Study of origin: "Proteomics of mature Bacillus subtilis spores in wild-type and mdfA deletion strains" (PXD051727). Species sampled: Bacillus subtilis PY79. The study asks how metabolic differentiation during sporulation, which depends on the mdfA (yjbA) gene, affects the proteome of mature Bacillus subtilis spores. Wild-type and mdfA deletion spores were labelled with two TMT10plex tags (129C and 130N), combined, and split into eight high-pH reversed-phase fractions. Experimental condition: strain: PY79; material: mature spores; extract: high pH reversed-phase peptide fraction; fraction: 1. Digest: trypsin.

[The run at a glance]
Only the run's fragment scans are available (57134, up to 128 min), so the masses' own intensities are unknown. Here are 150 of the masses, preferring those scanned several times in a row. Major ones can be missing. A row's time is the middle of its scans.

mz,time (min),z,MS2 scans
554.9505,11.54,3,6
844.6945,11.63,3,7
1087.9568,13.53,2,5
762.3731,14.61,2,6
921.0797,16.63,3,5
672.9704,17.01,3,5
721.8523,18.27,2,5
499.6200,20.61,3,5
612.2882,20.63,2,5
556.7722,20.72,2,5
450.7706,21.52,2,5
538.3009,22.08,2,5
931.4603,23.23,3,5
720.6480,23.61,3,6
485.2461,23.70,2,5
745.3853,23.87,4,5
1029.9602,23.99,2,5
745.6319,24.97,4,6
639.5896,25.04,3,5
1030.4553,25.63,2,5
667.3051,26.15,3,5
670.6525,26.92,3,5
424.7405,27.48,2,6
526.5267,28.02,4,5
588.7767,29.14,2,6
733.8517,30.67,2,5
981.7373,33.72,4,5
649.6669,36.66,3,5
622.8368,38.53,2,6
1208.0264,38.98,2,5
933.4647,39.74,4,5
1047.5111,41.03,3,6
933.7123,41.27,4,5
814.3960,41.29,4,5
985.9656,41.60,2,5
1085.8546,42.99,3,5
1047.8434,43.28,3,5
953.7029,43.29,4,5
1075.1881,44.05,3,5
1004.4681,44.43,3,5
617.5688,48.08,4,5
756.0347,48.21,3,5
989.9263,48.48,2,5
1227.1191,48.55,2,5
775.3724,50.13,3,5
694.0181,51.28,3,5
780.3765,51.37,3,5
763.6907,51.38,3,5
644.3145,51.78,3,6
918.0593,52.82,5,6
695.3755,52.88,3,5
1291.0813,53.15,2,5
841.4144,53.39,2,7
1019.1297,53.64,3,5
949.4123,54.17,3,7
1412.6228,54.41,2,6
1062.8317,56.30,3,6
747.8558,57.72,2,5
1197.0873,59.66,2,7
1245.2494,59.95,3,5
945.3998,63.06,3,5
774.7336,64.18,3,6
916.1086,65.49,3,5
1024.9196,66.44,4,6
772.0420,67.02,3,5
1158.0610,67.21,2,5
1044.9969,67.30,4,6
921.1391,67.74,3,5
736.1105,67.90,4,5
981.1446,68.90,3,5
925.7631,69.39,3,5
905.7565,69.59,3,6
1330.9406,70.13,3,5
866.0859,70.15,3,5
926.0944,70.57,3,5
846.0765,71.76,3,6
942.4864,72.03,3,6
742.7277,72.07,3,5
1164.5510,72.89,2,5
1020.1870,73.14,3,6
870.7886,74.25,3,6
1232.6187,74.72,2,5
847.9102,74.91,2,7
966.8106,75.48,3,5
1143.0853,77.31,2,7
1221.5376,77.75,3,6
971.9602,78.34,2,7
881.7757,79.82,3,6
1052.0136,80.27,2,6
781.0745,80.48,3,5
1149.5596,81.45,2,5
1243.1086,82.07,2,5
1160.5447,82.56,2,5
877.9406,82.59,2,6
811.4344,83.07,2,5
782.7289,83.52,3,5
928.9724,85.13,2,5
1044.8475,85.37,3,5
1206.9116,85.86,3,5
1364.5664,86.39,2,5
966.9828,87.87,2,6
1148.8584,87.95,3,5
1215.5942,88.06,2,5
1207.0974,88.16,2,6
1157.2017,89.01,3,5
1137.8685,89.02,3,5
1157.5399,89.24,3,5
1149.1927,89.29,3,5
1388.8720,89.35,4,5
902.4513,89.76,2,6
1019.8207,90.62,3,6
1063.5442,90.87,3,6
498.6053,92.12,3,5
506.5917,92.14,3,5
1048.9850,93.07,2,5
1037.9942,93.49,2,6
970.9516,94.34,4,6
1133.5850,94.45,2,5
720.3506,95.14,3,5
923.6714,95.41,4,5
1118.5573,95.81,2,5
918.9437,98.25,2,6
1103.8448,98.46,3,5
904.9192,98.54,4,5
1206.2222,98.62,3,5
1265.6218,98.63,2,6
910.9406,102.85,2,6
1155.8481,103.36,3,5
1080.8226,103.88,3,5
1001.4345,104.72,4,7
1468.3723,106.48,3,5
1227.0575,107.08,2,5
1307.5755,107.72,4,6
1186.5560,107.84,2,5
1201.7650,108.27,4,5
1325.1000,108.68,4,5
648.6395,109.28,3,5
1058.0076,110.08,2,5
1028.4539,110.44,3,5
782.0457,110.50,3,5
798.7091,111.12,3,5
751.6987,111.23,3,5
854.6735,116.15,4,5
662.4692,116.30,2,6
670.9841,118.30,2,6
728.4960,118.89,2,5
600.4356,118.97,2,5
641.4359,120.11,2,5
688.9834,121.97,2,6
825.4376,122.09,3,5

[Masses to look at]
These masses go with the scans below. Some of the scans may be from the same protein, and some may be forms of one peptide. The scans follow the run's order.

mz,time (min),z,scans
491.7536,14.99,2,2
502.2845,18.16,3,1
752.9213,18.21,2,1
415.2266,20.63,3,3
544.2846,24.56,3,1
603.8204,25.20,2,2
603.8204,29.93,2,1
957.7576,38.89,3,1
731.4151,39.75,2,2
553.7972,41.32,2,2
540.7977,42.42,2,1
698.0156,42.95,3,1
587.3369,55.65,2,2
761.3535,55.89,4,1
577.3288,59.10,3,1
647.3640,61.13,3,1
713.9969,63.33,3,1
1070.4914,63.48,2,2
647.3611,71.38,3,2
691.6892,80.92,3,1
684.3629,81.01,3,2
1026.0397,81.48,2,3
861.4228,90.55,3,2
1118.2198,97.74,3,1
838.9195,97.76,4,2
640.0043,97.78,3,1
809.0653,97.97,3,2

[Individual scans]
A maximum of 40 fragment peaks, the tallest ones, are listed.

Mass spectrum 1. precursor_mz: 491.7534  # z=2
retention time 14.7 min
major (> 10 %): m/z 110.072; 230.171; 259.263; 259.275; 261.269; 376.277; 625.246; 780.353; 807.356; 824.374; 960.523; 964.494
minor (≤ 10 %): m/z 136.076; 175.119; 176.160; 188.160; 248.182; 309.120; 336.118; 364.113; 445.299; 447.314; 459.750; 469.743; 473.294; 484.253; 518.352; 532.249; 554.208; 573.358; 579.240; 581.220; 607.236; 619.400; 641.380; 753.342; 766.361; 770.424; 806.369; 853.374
Assigned peaks: no ion series assigned
Assignment: none found

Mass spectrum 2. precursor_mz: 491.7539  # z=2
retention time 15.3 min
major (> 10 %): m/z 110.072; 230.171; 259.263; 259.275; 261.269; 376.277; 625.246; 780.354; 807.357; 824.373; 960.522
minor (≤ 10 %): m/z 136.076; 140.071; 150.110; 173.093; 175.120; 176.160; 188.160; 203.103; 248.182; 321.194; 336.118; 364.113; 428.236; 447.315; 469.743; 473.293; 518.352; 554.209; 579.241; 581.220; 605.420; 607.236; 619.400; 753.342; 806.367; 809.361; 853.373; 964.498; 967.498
Assigned peaks: no ion series assigned
Assignment: unknown

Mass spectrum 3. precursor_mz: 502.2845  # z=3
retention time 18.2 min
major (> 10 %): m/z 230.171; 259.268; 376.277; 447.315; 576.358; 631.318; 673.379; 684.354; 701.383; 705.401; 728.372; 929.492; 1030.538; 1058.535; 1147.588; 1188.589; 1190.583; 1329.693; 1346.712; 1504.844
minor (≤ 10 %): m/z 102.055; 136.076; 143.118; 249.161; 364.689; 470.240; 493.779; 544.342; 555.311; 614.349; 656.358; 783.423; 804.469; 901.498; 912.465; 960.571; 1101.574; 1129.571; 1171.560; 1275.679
Assigned peaks:
Imm-E: 102.06
cleaved tag: 230.17
y1: 376.28
y2: 447.32
a3: 544.34
b3-NH3: 555.31
y3: 576.36
b4-NH3: 684.35
b4: 701.38
y4: 705.40
b5-NH3: 783.42
y5: 804.47
a6: 901.50
b6-NH3: 912.47
b6: 929.49
a7: 1030.54
b7: 1058.54
a8: 1101.57
b8: 1129.57
parent: 1504.84
Assignment: (tmt)-GREEVEEAK(tmt) (prob. 0.99)
From: 2-oxoisovalerate dehydrogenase subunit alpha (bfmBAA, P37940)

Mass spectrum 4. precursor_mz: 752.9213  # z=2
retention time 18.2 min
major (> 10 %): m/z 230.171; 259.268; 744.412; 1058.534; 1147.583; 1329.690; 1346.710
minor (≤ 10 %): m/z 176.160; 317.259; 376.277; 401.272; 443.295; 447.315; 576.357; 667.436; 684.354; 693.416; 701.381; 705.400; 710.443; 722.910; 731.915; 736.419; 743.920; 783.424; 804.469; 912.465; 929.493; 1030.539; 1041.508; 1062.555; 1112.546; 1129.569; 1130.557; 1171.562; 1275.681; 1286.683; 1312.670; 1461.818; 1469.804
Same neutral mass as scan 3, in a different charge state and at about the same time. Shared peaks include scan 3's b6, b7, b8, y1, y2, y3, y4 and y5.
Assigned peaks:
cleaved tag: 230.17
y1: 376.28
b2: 443.30
y2: 447.32
y3: 576.36
b4-NH3: 684.35
b4: 701.38
y4: 705.40
parent-H2O^2+: 743.92
parent-NH3^2+: 744.41
b5-NH3: 783.42
y5: 804.47
b6-NH3: 912.47
b6: 929.49
a7: 1030.54
b7-NH3: 1041.51
b7: 1058.53
y7: 1062.56
b8-NH3: 1112.55
b8: 1129.57
Assignment: (tmt)-GREEVEEAK(tmt) (prob. 0.99)
From: 2-oxoisovalerate dehydrogenase subunit alpha (bfmBAA, P37940)

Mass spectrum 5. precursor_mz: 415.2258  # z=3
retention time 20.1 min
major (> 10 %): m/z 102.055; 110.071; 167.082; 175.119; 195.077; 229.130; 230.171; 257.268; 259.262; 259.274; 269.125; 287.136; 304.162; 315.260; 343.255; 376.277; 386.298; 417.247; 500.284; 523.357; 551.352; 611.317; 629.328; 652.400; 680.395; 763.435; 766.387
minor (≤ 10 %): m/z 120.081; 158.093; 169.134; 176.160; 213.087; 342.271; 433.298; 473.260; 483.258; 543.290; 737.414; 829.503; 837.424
Assigned peaks:
Imm-E: 102.06
Imm-H: 110.07
y1-NH3: 158.09
y1: 175.12
cleaved tag: 230.17
y2-NH3: 287.14
y2: 304.16
a1: 315.26
b1: 343.26
a2: 386.30
y3: 417.25
y4-CH4SO: 500.28
a3: 523.36
b3: 551.35
y5-CH4SO: 629.33
a4: 652.40
b4: 680.40
b5-CH4SO: 763.44
y6-CH4SO: 766.39
y7-CH4SO: 837.42
Assignment: (tmt)-IAHEM(ox)IER (prob. 0.99)
From: Bifunctional protein PyrR (pyrR, P39765)

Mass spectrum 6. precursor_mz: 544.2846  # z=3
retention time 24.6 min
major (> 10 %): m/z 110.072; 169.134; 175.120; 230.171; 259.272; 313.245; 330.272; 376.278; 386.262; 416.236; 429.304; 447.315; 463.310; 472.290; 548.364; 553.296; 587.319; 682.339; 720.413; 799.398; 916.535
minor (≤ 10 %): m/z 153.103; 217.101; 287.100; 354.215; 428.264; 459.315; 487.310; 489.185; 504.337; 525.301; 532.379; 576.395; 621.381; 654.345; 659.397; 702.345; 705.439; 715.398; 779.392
Assigned peaks:
Imm-H: 110.07
cleaved tag: 230.17
y1: 376.28
b2: 416.24
y2: 463.31
a3: 525.30
b3: 553.30
y3: 576.40
a4: 654.35
b4: 682.34
y4: 705.44
b5: 779.39
Assignment: (tmt)-GEHEPM(ox)EISK(tmt) (prob. 0.90)
From: Galactose-1-phosphate uridylyltransferase (galT, P39575)

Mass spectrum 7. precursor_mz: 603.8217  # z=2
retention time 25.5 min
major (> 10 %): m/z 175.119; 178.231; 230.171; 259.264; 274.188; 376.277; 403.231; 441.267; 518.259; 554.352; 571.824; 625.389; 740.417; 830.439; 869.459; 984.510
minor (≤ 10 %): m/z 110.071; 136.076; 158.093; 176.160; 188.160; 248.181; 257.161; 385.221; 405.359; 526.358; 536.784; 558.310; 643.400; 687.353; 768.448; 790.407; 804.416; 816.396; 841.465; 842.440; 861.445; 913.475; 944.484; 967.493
Assigned peaks:
y1-NH3: 158.09
y1: 175.12
cleaved tag: 230.17
y2-NH3: 257.16
y2: 274.19
y3-H2O: 385.22
y3: 403.23
b3-CH4SO: 441.27
y4: 518.26
b4-CH4SO: 554.35
parent-CH4SO^2+: 571.82
b5-CH4SO: 625.39
b6-CH4SO: 740.42
b6: 804.42
y8: 830.44
b7-CH4SO: 869.46
Assignment: (tmt)-M(ox)GALAN(deam)EVR (prob. 0.99)
From: Phenylalanine--tRNA ligase alpha subunit (pheS, P17921)

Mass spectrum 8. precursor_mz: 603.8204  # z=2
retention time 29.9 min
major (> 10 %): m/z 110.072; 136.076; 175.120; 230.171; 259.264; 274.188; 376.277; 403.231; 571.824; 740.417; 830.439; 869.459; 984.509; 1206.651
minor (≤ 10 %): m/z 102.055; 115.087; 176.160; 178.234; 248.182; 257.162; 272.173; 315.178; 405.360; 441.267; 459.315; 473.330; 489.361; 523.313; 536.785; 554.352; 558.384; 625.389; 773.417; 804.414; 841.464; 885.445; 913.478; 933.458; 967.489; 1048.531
Same precursor as scan 7, but 4 min later. Shared peaks include scan 7's b6, y1, y2, y3 and y8.
Assigned peaks:
Imm-E: 102.06
y1: 175.12
cleaved tag: 230.17
y2-NH3: 257.16
y2: 274.19
y3: 403.23
b3-CH4SO: 441.27
b4-CH4SO: 554.35
parent-CH4SO^2+: 571.82
b5-CH4SO: 625.39
b6-CH4SO: 740.42
y7: 773.42
b6: 804.41
y8: 830.44
b7-CH4SO: 869.46
b7: 933.46
Assignment: (tmt)-M(ox)GALAN(deam)EVR (prob. 0.98)
From: Phenylalanine--tRNA ligase alpha subunit (pheS, P17921)

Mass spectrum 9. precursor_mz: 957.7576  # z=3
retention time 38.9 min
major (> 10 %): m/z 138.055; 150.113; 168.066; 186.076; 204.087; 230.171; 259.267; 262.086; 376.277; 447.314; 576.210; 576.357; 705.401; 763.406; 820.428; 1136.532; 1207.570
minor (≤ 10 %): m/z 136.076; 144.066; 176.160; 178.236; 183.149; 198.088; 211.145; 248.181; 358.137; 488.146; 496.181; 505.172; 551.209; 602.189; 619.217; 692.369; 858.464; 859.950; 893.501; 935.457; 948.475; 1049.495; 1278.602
Assigned peaks: no ion series assigned
Assignment: unidentified

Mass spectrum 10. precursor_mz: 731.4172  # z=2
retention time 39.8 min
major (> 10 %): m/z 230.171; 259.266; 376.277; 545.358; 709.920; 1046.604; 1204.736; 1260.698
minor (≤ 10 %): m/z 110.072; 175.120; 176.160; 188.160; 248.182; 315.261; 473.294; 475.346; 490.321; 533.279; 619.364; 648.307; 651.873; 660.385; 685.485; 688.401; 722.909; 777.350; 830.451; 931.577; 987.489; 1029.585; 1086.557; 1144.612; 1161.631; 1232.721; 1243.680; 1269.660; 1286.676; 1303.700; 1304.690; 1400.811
Assigned peaks:
cleaved tag: 230.17
y1: 376.28
y2: 475.35
b3: 533.28
b4: 648.31
y4: 685.49
parent-NH3^2+: 722.91
b5: 777.35
b7: 987.49
b8: 1086.56
Assignment: (tmt)-TSN(deam)DEPLVK(tmt) (prob. 0.65)
From: Bifunctional protein PyrR (pyrR, P39765), if the peptide is right

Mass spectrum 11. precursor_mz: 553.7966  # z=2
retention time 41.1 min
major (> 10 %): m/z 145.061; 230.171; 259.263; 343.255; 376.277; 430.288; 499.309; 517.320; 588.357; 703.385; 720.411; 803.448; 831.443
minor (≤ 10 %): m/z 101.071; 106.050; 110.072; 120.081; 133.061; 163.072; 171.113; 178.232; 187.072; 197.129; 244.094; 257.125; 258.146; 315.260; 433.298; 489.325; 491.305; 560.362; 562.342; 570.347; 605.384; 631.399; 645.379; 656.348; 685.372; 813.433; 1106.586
Assigned peaks:
Imm-Q: 101.07
y1: 106.05
y2-H2O: 145.06
y2: 163.07
internal-LG: 171.11
internal-AD: 187.07
cleaved tag: 230.17
internal-DQ: 244.09
y3-H2O: 258.15
a1: 315.26
b1: 343.26
b2: 430.29
a3: 489.33
b3-H2O: 499.31
b3: 517.32
a4: 560.36
b4-H2O: 570.35
b4: 588.36
b5-H2O: 685.37
b5: 703.39
a6: 803.45
b6-H2O: 813.43
b6: 831.44
parent: 1106.59
Assignment: (tmt)-LSSADQLGS (prob. 0.99)
From: Uncharacterized serine protease YyxA (yyxA, P39668)

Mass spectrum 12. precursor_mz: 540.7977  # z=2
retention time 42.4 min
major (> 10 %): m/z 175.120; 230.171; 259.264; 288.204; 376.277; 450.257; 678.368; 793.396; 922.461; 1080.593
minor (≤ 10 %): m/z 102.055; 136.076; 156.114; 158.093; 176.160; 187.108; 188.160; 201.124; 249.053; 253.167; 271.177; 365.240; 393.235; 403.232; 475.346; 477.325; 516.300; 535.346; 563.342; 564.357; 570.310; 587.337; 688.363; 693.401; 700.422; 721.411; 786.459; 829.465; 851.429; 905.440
Assigned peaks:
Imm-Y: 136.08
y1-NH3: 158.09
y1: 175.12
cleaved tag: 230.17
y2-NH3: 271.18
y2: 288.20
a1: 365.24
b1: 393.24
y3: 403.23
b2: 450.26
a3: 535.35
b3: 563.34
b4: 678.37
y6: 688.36
b5: 793.40
parent: 1080.59
Assignment: (tmt)-YGIDDIR (prob. 0.99)
From: Phenylalanine--tRNA ligase alpha subunit (pheS, P17921)

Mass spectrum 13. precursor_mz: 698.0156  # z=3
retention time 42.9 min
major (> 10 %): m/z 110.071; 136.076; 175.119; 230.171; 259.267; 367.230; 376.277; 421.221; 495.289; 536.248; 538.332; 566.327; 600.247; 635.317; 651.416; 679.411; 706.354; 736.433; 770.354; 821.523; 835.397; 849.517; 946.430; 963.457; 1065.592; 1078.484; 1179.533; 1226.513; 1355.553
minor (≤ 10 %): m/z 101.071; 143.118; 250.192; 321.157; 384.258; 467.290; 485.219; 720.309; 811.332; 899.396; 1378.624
Assigned peaks:
Imm-Q: 101.07
Imm-H: 110.07
Imm-Y: 136.08
y1: 175.12
cleaved tag: 230.17
y2-NH3: 321.16
b1: 367.23
y3-CH4SO: 421.22
a2: 467.29
y3: 485.22
b2: 495.29
y4-CH4SO: 536.25
a3: 538.33
b3: 566.33
y4: 600.25
y5-CH4SO: 635.32
a4: 651.42
b4: 679.41
y6-CH4SO: 706.35
b5: 736.43
y6: 770.35
a6: 821.52
y7-CH4SO: 835.40
b6: 849.52
y7: 899.40
y8-CH4SO: 963.46
b8: 1065.59
y9-CH4SO: 1078.48
y10-CH4SO: 1179.53
y10-NH3: 1226.51
Assignment: (tmt)-HQALGLTDQEAVDM(ox)YR (prob. 0.99)
From: 2-oxoisovalerate dehydrogenase subunit alpha (bfmBAA, P37940)

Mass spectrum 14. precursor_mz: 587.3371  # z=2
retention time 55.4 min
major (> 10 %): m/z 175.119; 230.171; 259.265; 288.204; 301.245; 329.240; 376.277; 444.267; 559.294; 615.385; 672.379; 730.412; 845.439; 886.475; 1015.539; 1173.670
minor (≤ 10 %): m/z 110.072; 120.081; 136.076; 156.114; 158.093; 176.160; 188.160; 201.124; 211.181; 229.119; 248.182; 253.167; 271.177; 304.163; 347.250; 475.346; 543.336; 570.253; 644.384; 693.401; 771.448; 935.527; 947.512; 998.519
Assigned peaks:
y1-NH3: 158.09
y1: 175.12
internal-DI-CO: 201.12
internal-DI: 229.12
cleaved tag: 230.17
y2-NH3: 271.18
y2: 288.20
a1: 301.25
b1: 329.24
b2: 444.27
b3: 559.29
y5: 615.39
a4: 644.38
b4: 672.38
y6: 730.41
b5: 771.45
y7: 845.44
b6: 886.48
parent: 1173.67
Assignment: (tmt)-VN(deam)DIVDLR (prob. 0.99)
From: Uncharacterized serine protease YyxA (yyxA, P39668)

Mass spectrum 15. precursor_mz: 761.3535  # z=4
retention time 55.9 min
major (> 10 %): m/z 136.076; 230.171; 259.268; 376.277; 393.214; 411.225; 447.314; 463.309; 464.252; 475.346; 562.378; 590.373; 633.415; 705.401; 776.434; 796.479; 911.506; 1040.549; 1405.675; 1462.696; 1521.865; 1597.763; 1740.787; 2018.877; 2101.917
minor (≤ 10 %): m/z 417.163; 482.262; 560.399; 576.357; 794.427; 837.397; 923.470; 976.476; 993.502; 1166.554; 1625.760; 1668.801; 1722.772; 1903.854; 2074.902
Assigned peaks:
Imm-Y: 136.08
cleaved tag: 230.17
y1: 376.28
y2: 475.35
y3: 590.37
y4: 705.40
y5: 776.43
b6: 837.40
y6: 923.47
b7-NH3: 976.48
b7: 993.50
b10: 1405.68
b11: 1462.70
a12: 1597.76
b12: 1625.76
b13-H2O: 1722.77
b13: 1740.79
b14: 1903.85
b15: 2018.88
b16-H2O: 2101.92
Assignment: (tmt)-GYGQSDRPWEGYDYDTM(ox)ADDVK(tmt) (prob. 0.99)
From: AB hydrolase superfamily protein YisY (yisY, O06734)

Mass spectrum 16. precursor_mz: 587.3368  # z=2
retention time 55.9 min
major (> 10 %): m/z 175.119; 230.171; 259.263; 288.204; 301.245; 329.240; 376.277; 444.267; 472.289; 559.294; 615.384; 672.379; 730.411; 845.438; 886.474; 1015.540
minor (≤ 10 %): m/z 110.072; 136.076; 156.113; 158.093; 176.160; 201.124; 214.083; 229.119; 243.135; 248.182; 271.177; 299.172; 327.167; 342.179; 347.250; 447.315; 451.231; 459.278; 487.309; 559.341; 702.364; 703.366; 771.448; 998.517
Same precursor as scan 14. Shared peaks include scan 14's b4, b5, b6, y1, y2, y5, y6 and y7.
Assigned peaks:
y1-NH3: 158.09
y1: 175.12
internal-DI-CO: 201.12
internal-DI: 229.12
cleaved tag: 230.17
y2-NH3: 271.18
y2: 288.20
a1: 301.25
b1: 329.24
b2: 444.27
b3: 559.29
y5: 615.38
b4: 672.38
y6: 730.41
b5: 771.45
y7: 845.44
b6: 886.47
Assignment: (tmt)-VN(deam)DIVDLR (prob. 0.99)
From: Uncharacterized serine protease YyxA (yyxA, P39668)

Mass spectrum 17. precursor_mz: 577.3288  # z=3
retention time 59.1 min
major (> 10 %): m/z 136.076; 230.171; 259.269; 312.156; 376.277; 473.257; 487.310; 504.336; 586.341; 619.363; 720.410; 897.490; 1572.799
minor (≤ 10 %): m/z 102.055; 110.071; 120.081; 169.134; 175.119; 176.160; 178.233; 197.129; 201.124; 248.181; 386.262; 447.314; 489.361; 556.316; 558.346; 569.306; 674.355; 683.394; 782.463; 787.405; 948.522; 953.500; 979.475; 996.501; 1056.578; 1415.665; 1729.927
Assigned peaks:
internal-PV-CO: 169.13
internal-PV: 197.13
cleaved tag: 230.17
internal-PVD: 312.16
y1: 376.28
b3: 473.26
y2-NH3: 487.31
y2: 504.34
a4: 558.35
b4: 586.34
y3: 619.36
b5: 683.39
y4: 720.41
b6: 782.46
b7: 897.49
y6: 948.52
Assignment: (tmt)-GADIPVDITDQK(tmt) (prob. 0.99)
From: Bifunctional protein PyrR (pyrR, P39765)

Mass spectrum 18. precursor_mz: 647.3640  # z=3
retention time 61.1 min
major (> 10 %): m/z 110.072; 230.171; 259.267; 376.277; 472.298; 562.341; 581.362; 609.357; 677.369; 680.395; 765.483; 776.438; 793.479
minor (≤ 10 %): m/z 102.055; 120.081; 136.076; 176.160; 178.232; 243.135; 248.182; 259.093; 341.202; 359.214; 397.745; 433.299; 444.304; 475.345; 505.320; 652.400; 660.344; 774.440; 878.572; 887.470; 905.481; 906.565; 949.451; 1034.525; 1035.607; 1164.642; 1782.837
Assigned peaks:
Imm-E: 102.06
Imm-H: 110.07
cleaved tag: 230.17
internal-IE: 243.14
internal-EE: 259.09
b1: 359.21
y1: 376.28
a2: 444.30
b2: 472.30
y2: 505.32
y3: 562.34
a3: 581.36
b3: 609.36
a4: 652.40
y4-NH3: 660.34
y4: 677.37
b4: 680.40
a5: 765.48
y5: 776.44
b5: 793.48
a6: 878.57
y6-H2O: 887.47
y6: 905.48
b6: 906.57
y7: 1034.53
b7: 1035.61
b8: 1164.64
Assignment: (tmt)-EIHALIEEVDGEK(tmt) (prob. 0.99)
From: Uncharacterized protein YqhO (yqhO, P54513)

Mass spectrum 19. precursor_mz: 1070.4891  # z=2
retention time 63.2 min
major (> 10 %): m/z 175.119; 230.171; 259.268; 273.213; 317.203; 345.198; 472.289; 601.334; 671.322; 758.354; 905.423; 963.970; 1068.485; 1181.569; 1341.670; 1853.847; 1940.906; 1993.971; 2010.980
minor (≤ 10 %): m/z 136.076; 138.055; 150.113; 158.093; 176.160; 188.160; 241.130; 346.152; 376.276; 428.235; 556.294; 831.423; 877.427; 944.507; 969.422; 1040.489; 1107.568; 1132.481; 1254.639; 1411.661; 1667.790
Assigned peaks:
Imm-Y: 136.08
y1-NH3: 158.09
y1: 175.12
cleaved tag: 230.17
a1: 317.20
b1: 345.20
b2-CH4SO: 428.24
y4-CH4SO: 472.29
b3-CH4SO: 556.29
y5-CH4SO: 601.33
b4-CH4SO: 671.32
b5-CH4SO: 758.35
y7-CH4SO: 831.42
b6-CH4SO: 905.42
y8-CH4SO: 944.51
b6: 969.42
b7-CH4SO: 1068.49
y9-CH4SO: 1107.57
b7: 1132.48
b8-CH4SO: 1181.57
y10-CH4SO: 1254.64
y11-CH4SO: 1341.67
b10-CH4SO: 1411.66
Assignment: (tmt)-DM(ox)QDSFYITEETLM(ox)R (prob. 0.90)
From: Phenylalanine--tRNA ligase alpha subunit (pheS, P17921)

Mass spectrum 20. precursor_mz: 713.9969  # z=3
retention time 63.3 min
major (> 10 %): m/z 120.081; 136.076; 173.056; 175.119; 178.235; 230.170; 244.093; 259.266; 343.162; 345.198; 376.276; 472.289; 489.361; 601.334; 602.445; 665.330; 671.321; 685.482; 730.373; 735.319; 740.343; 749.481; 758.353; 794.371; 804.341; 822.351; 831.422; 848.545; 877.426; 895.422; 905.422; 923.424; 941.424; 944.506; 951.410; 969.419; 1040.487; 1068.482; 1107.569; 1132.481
Same neutral mass as scan 19, in a different charge state and at about the same time. Recurring here: that scan's b1, b6, b7 and y1.
Assigned peaks:
Imm-F: 120.08
Imm-Y: 136.08
y1: 175.12
cleaved tag: 230.17
b1: 345.20
y4-CH4SO: 472.29
y5-CH4SO: 601.33
y5: 665.33
b4-CH4SO: 671.32
y6-CH4SO: 730.37
b4: 735.32
b5-CH4SO: 758.35
y6: 794.37
b5-H2O: 804.34
b5: 822.35
y7-CH4SO: 831.42
y7: 895.42
b6-CH4SO: 905.42
a6: 941.42
y8-CH4SO: 944.51
b6-H2O: 951.41
b6: 969.42
b7-CH4SO: 1068.48
y9-CH4SO: 1107.57
b7: 1132.48
Assignment: (tmt)-DM(ox)QDSFYITEETLM(ox)R (prob. 0.99)
From: Phenylalanine--tRNA ligase alpha subunit (pheS, P17921)

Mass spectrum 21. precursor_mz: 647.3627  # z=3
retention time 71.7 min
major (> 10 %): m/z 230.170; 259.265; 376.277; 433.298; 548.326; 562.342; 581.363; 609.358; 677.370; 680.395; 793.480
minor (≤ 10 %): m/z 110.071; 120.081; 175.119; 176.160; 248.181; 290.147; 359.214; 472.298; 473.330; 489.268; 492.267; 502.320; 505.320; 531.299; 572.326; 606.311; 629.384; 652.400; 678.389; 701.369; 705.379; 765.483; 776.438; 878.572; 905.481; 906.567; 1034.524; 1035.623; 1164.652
Same precursor as scan 18, but 11 min later. Recurring here: that scan's b8, y1, y2, y3, y4, y5, y6 and y7.
Assigned peaks:
Imm-H: 110.07
cleaved tag: 230.17
b1: 359.21
y1: 376.28
b2: 472.30
y2: 505.32
y3: 562.34
a3: 581.36
b3: 609.36
a4: 652.40
y4: 677.37
b4: 680.40
a5: 765.48
y5: 776.44
b5: 793.48
a6: 878.57
y6: 905.48
b6: 906.57
y7: 1034.52
b8: 1164.65
Assignment: (tmt)-EIHALIEEVDGEK(tmt) (prob. 0.99)
From: Uncharacterized protein YqhO (yqhO, P54513)

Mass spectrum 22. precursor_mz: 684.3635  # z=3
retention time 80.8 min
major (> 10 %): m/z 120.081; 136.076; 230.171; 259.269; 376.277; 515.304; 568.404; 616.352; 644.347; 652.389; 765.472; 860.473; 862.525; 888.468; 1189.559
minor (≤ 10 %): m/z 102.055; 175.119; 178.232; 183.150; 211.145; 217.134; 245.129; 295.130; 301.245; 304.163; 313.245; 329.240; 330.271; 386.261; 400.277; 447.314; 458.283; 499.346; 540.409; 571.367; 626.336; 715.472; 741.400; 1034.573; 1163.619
Assigned peaks:
Imm-E: 102.06
Imm-F: 120.08
internal-PL-CO: 183.15
internal-PL: 211.15
internal-PF-CO: 217.13
cleaved tag: 230.17
internal-PF: 245.13
y2: 295.13
a1: 301.25
b1: 329.24
b2: 400.28
b3: 515.30
internal-PLK(tmt): 568.40
a4: 616.35
b4-H2O: 626.34
b4: 644.35
y3: 652.39
internal-PLK(tmt)F: 715.47
b5: 741.40
y4: 765.47
a6: 860.47
y5: 862.53
b6: 888.47
y7: 1034.57
y8: 1163.62
b9: 1189.56
Assignment: (tmt)-VADEPFEGDPLK(tmt)FE (prob. 0.99)
From: Ferredoxin (fer, P50727)

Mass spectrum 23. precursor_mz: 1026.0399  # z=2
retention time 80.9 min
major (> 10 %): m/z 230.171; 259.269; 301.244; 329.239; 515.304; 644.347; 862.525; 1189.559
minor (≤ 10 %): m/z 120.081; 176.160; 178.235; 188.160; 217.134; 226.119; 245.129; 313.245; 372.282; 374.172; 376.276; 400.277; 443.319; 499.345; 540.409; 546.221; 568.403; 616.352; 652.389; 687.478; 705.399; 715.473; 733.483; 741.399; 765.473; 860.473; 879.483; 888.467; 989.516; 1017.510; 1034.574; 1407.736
Same neutral mass as scan 22, at another charge and at about the same time. Recurring here: that scan's b4, b5, b6, b9, y3, y4, y5 and y7.
Assigned peaks:
Imm-F: 120.08
internal-PF-CO: 217.13
cleaved tag: 230.17
internal-PF: 245.13
a1: 301.24
b1: 329.24
a2: 372.28
internal-EPF: 374.17
b2: 400.28
b3: 515.30
internal-PFEGD: 546.22
internal-PLK(tmt): 568.40
a4: 616.35
b4: 644.35
y3: 652.39
internal-PLK(tmt)F: 715.47
b5: 741.40
y4: 765.47
a6: 860.47
y5: 862.53
b6: 888.47
a7: 989.52
b7: 1017.51
y7: 1034.57
b9: 1189.56
y10: 1407.74
Assignment: (tmt)-VADEPFEGDPLK(tmt)FE (prob. 0.99)
From: Ferredoxin (fer, P50727)

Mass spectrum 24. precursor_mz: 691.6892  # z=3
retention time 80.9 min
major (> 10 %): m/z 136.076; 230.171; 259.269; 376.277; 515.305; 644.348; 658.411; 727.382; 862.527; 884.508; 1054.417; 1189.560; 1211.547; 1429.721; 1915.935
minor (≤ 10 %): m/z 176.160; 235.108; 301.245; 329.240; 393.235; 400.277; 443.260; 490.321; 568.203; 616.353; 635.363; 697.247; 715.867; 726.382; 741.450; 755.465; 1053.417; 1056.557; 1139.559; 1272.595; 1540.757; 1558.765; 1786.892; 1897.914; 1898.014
Assigned peaks:
cleaved tag: 230.17
a1: 301.25
b1: 329.24
b2: 400.28
b3: 515.31
internal-PFEGD(na): 568.20
a4: 616.35
y3-NH3: 635.36
b4: 644.35
y5: 862.53
y7: 1056.56
b9: 1211.55
y10: 1429.72
y11-H2O: 1540.76
y11: 1558.77
Assignment: (tmt)-VADEPFEGDPLK(tmt)FE and a sodium ion in place of a proton (+21.982 Da), position not fixed by the fragments (prob. 0.40)
From: Ferredoxin (fer, P50727), if the peptide is right

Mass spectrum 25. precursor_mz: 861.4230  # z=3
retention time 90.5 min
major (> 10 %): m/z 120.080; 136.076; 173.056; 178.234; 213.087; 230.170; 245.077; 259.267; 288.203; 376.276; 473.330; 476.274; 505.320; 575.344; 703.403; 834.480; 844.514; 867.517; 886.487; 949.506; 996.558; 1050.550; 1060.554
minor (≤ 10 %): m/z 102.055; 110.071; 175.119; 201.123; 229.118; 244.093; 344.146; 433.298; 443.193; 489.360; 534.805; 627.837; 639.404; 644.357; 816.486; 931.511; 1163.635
Assigned peaks:
Imm-E: 102.06
Imm-Y: 136.08
cleaved tag: 230.17
y2-H2O: 244.09
y2-NH3: 245.08
internal-DEV: 344.15
b2: 476.27
b3: 575.34
b4-CH4SO: 639.40
b4: 703.40
b5: 816.49
b6-CH4SO: 867.52
b6: 931.51
b7-CH4SO: 996.56
b7: 1060.55
Assignment: (tmt)-VM(ox)VQLDEVDQNDLVAIYENE with an M+1 precursor (prob. 0.85)
From: Bifunctional protein PyrR (pyrR, P39765)

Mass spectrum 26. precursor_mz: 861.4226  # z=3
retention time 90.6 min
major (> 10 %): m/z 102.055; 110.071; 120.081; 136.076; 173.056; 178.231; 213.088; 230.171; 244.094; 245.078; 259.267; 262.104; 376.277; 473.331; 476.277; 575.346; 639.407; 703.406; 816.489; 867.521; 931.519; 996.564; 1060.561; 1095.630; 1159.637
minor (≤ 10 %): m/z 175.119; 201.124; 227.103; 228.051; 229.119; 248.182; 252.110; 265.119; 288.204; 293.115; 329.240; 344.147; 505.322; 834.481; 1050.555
Assigned peaks:
Imm-E: 102.06
Imm-Y: 136.08
cleaved tag: 230.17
y2-H2O: 244.09
y2-NH3: 245.08
y2: 262.10
b1: 329.24
internal-DEV: 344.15
b2: 476.28
b3: 575.35
b4-CH4SO: 639.41
b4: 703.41
b5: 816.49
b6-CH4SO: 867.52
b6: 931.52
b7-CH4SO: 996.56
b7: 1060.56
b8-CH4SO: 1095.63
b8: 1159.64
Assignment: (tmt)-VM(ox)VQLDEVDQNDLVAIYENE with an M+1 precursor (prob. 0.85)
From: Bifunctional protein PyrR (pyrR, P39765)

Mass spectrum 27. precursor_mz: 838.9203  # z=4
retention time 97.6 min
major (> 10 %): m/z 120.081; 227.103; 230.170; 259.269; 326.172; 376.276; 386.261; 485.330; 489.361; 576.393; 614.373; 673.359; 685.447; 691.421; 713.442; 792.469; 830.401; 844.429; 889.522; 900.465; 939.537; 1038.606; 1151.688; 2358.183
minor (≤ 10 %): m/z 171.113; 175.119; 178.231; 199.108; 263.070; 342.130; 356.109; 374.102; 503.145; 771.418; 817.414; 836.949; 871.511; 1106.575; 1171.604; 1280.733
Assigned peaks:
Imm-F: 120.08
internal-PT-CO: 171.11
internal-PT: 199.11
internal-PE: 227.10
cleaved tag: 230.17
internal-DM(ox): 263.07
internal-EVP: 326.17
y1: 376.28
b2: 386.26
b3: 485.33
y2: 489.36
y3: 576.39
b4: 614.37
a5: 685.45
y4: 691.42
b5: 713.44
y5: 792.47
y6-H2O: 871.51
y6: 889.52
b7: 939.54
b8: 1038.61
y8: 1106.58
b9: 1151.69
b10: 1280.73
Assignment: (tmt)-GVVEVPEVLEEDM(ox)IDAFEGC(cam)PTDSIK(tmt) (prob. 0.99)
From: Ferredoxin (fer, P50727)

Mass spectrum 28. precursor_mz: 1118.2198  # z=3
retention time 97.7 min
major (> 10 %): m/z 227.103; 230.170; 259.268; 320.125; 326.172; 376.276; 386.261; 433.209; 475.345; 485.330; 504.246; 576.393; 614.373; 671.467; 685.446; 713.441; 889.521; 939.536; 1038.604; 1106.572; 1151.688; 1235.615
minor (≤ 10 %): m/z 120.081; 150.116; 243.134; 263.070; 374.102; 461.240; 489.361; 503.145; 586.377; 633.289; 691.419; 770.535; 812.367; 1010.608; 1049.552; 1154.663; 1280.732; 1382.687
The same neutral mass as scan 27, at another charge and at about the same time. Recurring here: scan 27's b9, b10, y1, y2, y3, y4, y6 and y8.
Assigned peaks:
Imm-F: 120.08
internal-PE: 227.10
cleaved tag: 230.17
internal-LE: 243.13
internal-DM(ox): 263.07
internal-EVP: 326.17
y1: 376.28
b2: 386.26
b3: 485.33
y2: 489.36
y3: 576.39
a4: 586.38
b4: 614.37
a5: 685.45
y4: 691.42
b5: 713.44
y6: 889.52
b7: 939.54
a8: 1010.61
b8: 1038.60
y7: 1049.55
y8: 1106.57
b9: 1151.69
y9: 1235.62
b10: 1280.73
y10: 1382.69
Assignment: (tmt)-GVVEVPEVLEEDM(ox)IDAFEGC(cam)PTDSIK(tmt) (prob. 0.99)
From: Ferredoxin (fer, P50727)

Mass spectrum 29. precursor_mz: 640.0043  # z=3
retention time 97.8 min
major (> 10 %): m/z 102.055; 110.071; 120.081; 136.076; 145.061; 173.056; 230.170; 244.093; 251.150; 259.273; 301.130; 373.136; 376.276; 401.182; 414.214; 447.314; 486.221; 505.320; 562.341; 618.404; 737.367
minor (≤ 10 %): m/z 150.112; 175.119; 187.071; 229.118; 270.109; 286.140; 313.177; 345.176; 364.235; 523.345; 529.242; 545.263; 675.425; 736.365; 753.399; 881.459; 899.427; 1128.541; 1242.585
Assigned peaks: no ion series assigned
Assignment: none found

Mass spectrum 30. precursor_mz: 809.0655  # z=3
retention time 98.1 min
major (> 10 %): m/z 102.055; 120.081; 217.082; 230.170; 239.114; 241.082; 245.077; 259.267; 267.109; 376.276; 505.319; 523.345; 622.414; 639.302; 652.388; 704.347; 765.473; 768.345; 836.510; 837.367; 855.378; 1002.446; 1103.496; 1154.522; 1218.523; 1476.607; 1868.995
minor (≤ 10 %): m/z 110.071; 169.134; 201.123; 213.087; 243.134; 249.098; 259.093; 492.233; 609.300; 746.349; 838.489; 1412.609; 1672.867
Assigned peaks:
Imm-E: 102.06
Imm-F: 120.08
internal-ES: 217.08
cleaved tag: 230.17
internal-EE-H2O: 241.08
internal-EI: 243.13
internal-DE: 245.08
internal-EE: 259.09
y1: 376.28
b2: 492.23
y2: 505.32
b3: 639.30
y3: 652.39
b4-CH4SO: 704.35
y4: 765.47
b4: 768.35
y5: 836.51
b5-H2O: 837.37
b5: 855.38
b6: 1002.45
b7: 1103.50
b8-CH4SO: 1154.52
b8: 1218.52
b10-CH4SO: 1412.61
b10: 1476.61
Assignment: (tmt)-DM(ox)FESFTDEEIAIFEK(tmt) (prob. 0.99)
From: Uncharacterized HTH-type transcriptional regulator YsmB (ysmB, P97247)

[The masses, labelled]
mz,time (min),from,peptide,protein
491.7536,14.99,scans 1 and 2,unlabelled,-
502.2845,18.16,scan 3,(tmt)-GREEVEEAK(tmt),bfmBAA
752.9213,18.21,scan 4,(tmt)-GREEVEEAK(tmt),bfmBAA
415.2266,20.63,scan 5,(tmt)-IAHEM(ox)IER,pyrR
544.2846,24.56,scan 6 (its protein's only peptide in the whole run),(tmt)-GEHEPM(ox)EISK(tmt),galT (rests on one peptide)
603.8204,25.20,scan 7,(tmt)-M(ox)GALAN(deam)EVR,pheS
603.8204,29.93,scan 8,(tmt)-M(ox)GALAN(deam)EVR,pheS
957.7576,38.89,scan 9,unlabelled,-
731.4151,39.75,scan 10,(tmt)-TSN(deam)DEPLVK(tmt) (uncertain),"pyrR, if the peptide is right"
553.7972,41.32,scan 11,(tmt)-LSSADQLGS,yyxA
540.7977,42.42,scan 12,(tmt)-YGIDDIR,pheS
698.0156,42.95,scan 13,(tmt)-HQALGLTDQEAVDM(ox)YR,bfmBAA
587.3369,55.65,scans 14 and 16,(tmt)-VN(deam)DIVDLR,yyxA
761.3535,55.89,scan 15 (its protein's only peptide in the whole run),(tmt)-GYGQSDRPWEGYDYDTM(ox)ADDVK(tmt),yisY (rests on one peptide)
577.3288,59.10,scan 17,(tmt)-GADIPVDITDQK(tmt),pyrR
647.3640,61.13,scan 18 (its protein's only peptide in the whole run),(tmt)-EIHALIEEVDGEK(tmt),yqhO (rests on one peptide)
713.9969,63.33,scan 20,(tmt)-DM(ox)QDSFYITEETLM(ox)R,pheS
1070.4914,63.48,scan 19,(tmt)-DM(ox)QDSFYITEETLM(ox)R,pheS
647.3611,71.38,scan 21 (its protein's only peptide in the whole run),(tmt)-EIHALIEEVDGEK(tmt),yqhO (rests on one peptide)
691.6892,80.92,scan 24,(tmt)-VADEPFEGDPLK(tmt)FE + a sodium ion in place of a proton (+21.982 Da) (site open) (only a guess),"fer, if the peptide is right"
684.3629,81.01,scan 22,(tmt)-VADEPFEGDPLK(tmt)FE,fer
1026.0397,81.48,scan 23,(tmt)-VADEPFEGDPLK(tmt)FE,fer
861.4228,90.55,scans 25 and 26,(tmt)-VM(ox)VQLDEVDQNDLVAIYENE with an M+1 precursor,pyrR
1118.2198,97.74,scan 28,(tmt)-GVVEVPEVLEEDM(ox)IDAFEGC(cam)PTDSIK(tmt),fer
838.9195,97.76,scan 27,(tmt)-GVVEVPEVLEEDM(ox)IDAFEGC(cam)PTDSIK(tmt),fer
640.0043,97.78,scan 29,unlabelled,-
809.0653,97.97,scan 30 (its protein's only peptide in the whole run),(tmt)-DM(ox)FESFTDEEIAIFEK(tmt),ysmB (rests on one peptide)

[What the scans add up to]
- Scans 3, 4 and 13: 2 peptides of 2-oxoisovalerate dehydrogenase subunit alpha (bfmBAA, P37940). These scans cover residues 6-21 and 263-271 of its 330 residues.
- Scans 5, 17, 25 and 26: 3 peptides of Bifunctional protein PyrR (pyrR, P39765). These scans cover residues 20-27, 89-100 and 162-181 of its 181 residues. Scan 10 may belong here too.
- Scans 7, 8, 12, 19 and 20: 3 peptides of Phenylalanine--tRNA ligase alpha subunit (pheS, P17921). These scans cover residues 57-65, 154-168 and 322-328 of its 344 residues.
- Scans 11, 14 and 16: 2 peptides of Uncharacterized serine protease YyxA (yyxA, P39668). These scans cover residues 356-363 and 392-400 of its 400 residues.
- Scans 22, 23, 27 and 28: 2 peptides of Ferredoxin (fer, P50727). These scans cover residues 43-82 of its 82 residues. Scan 24 may belong here too.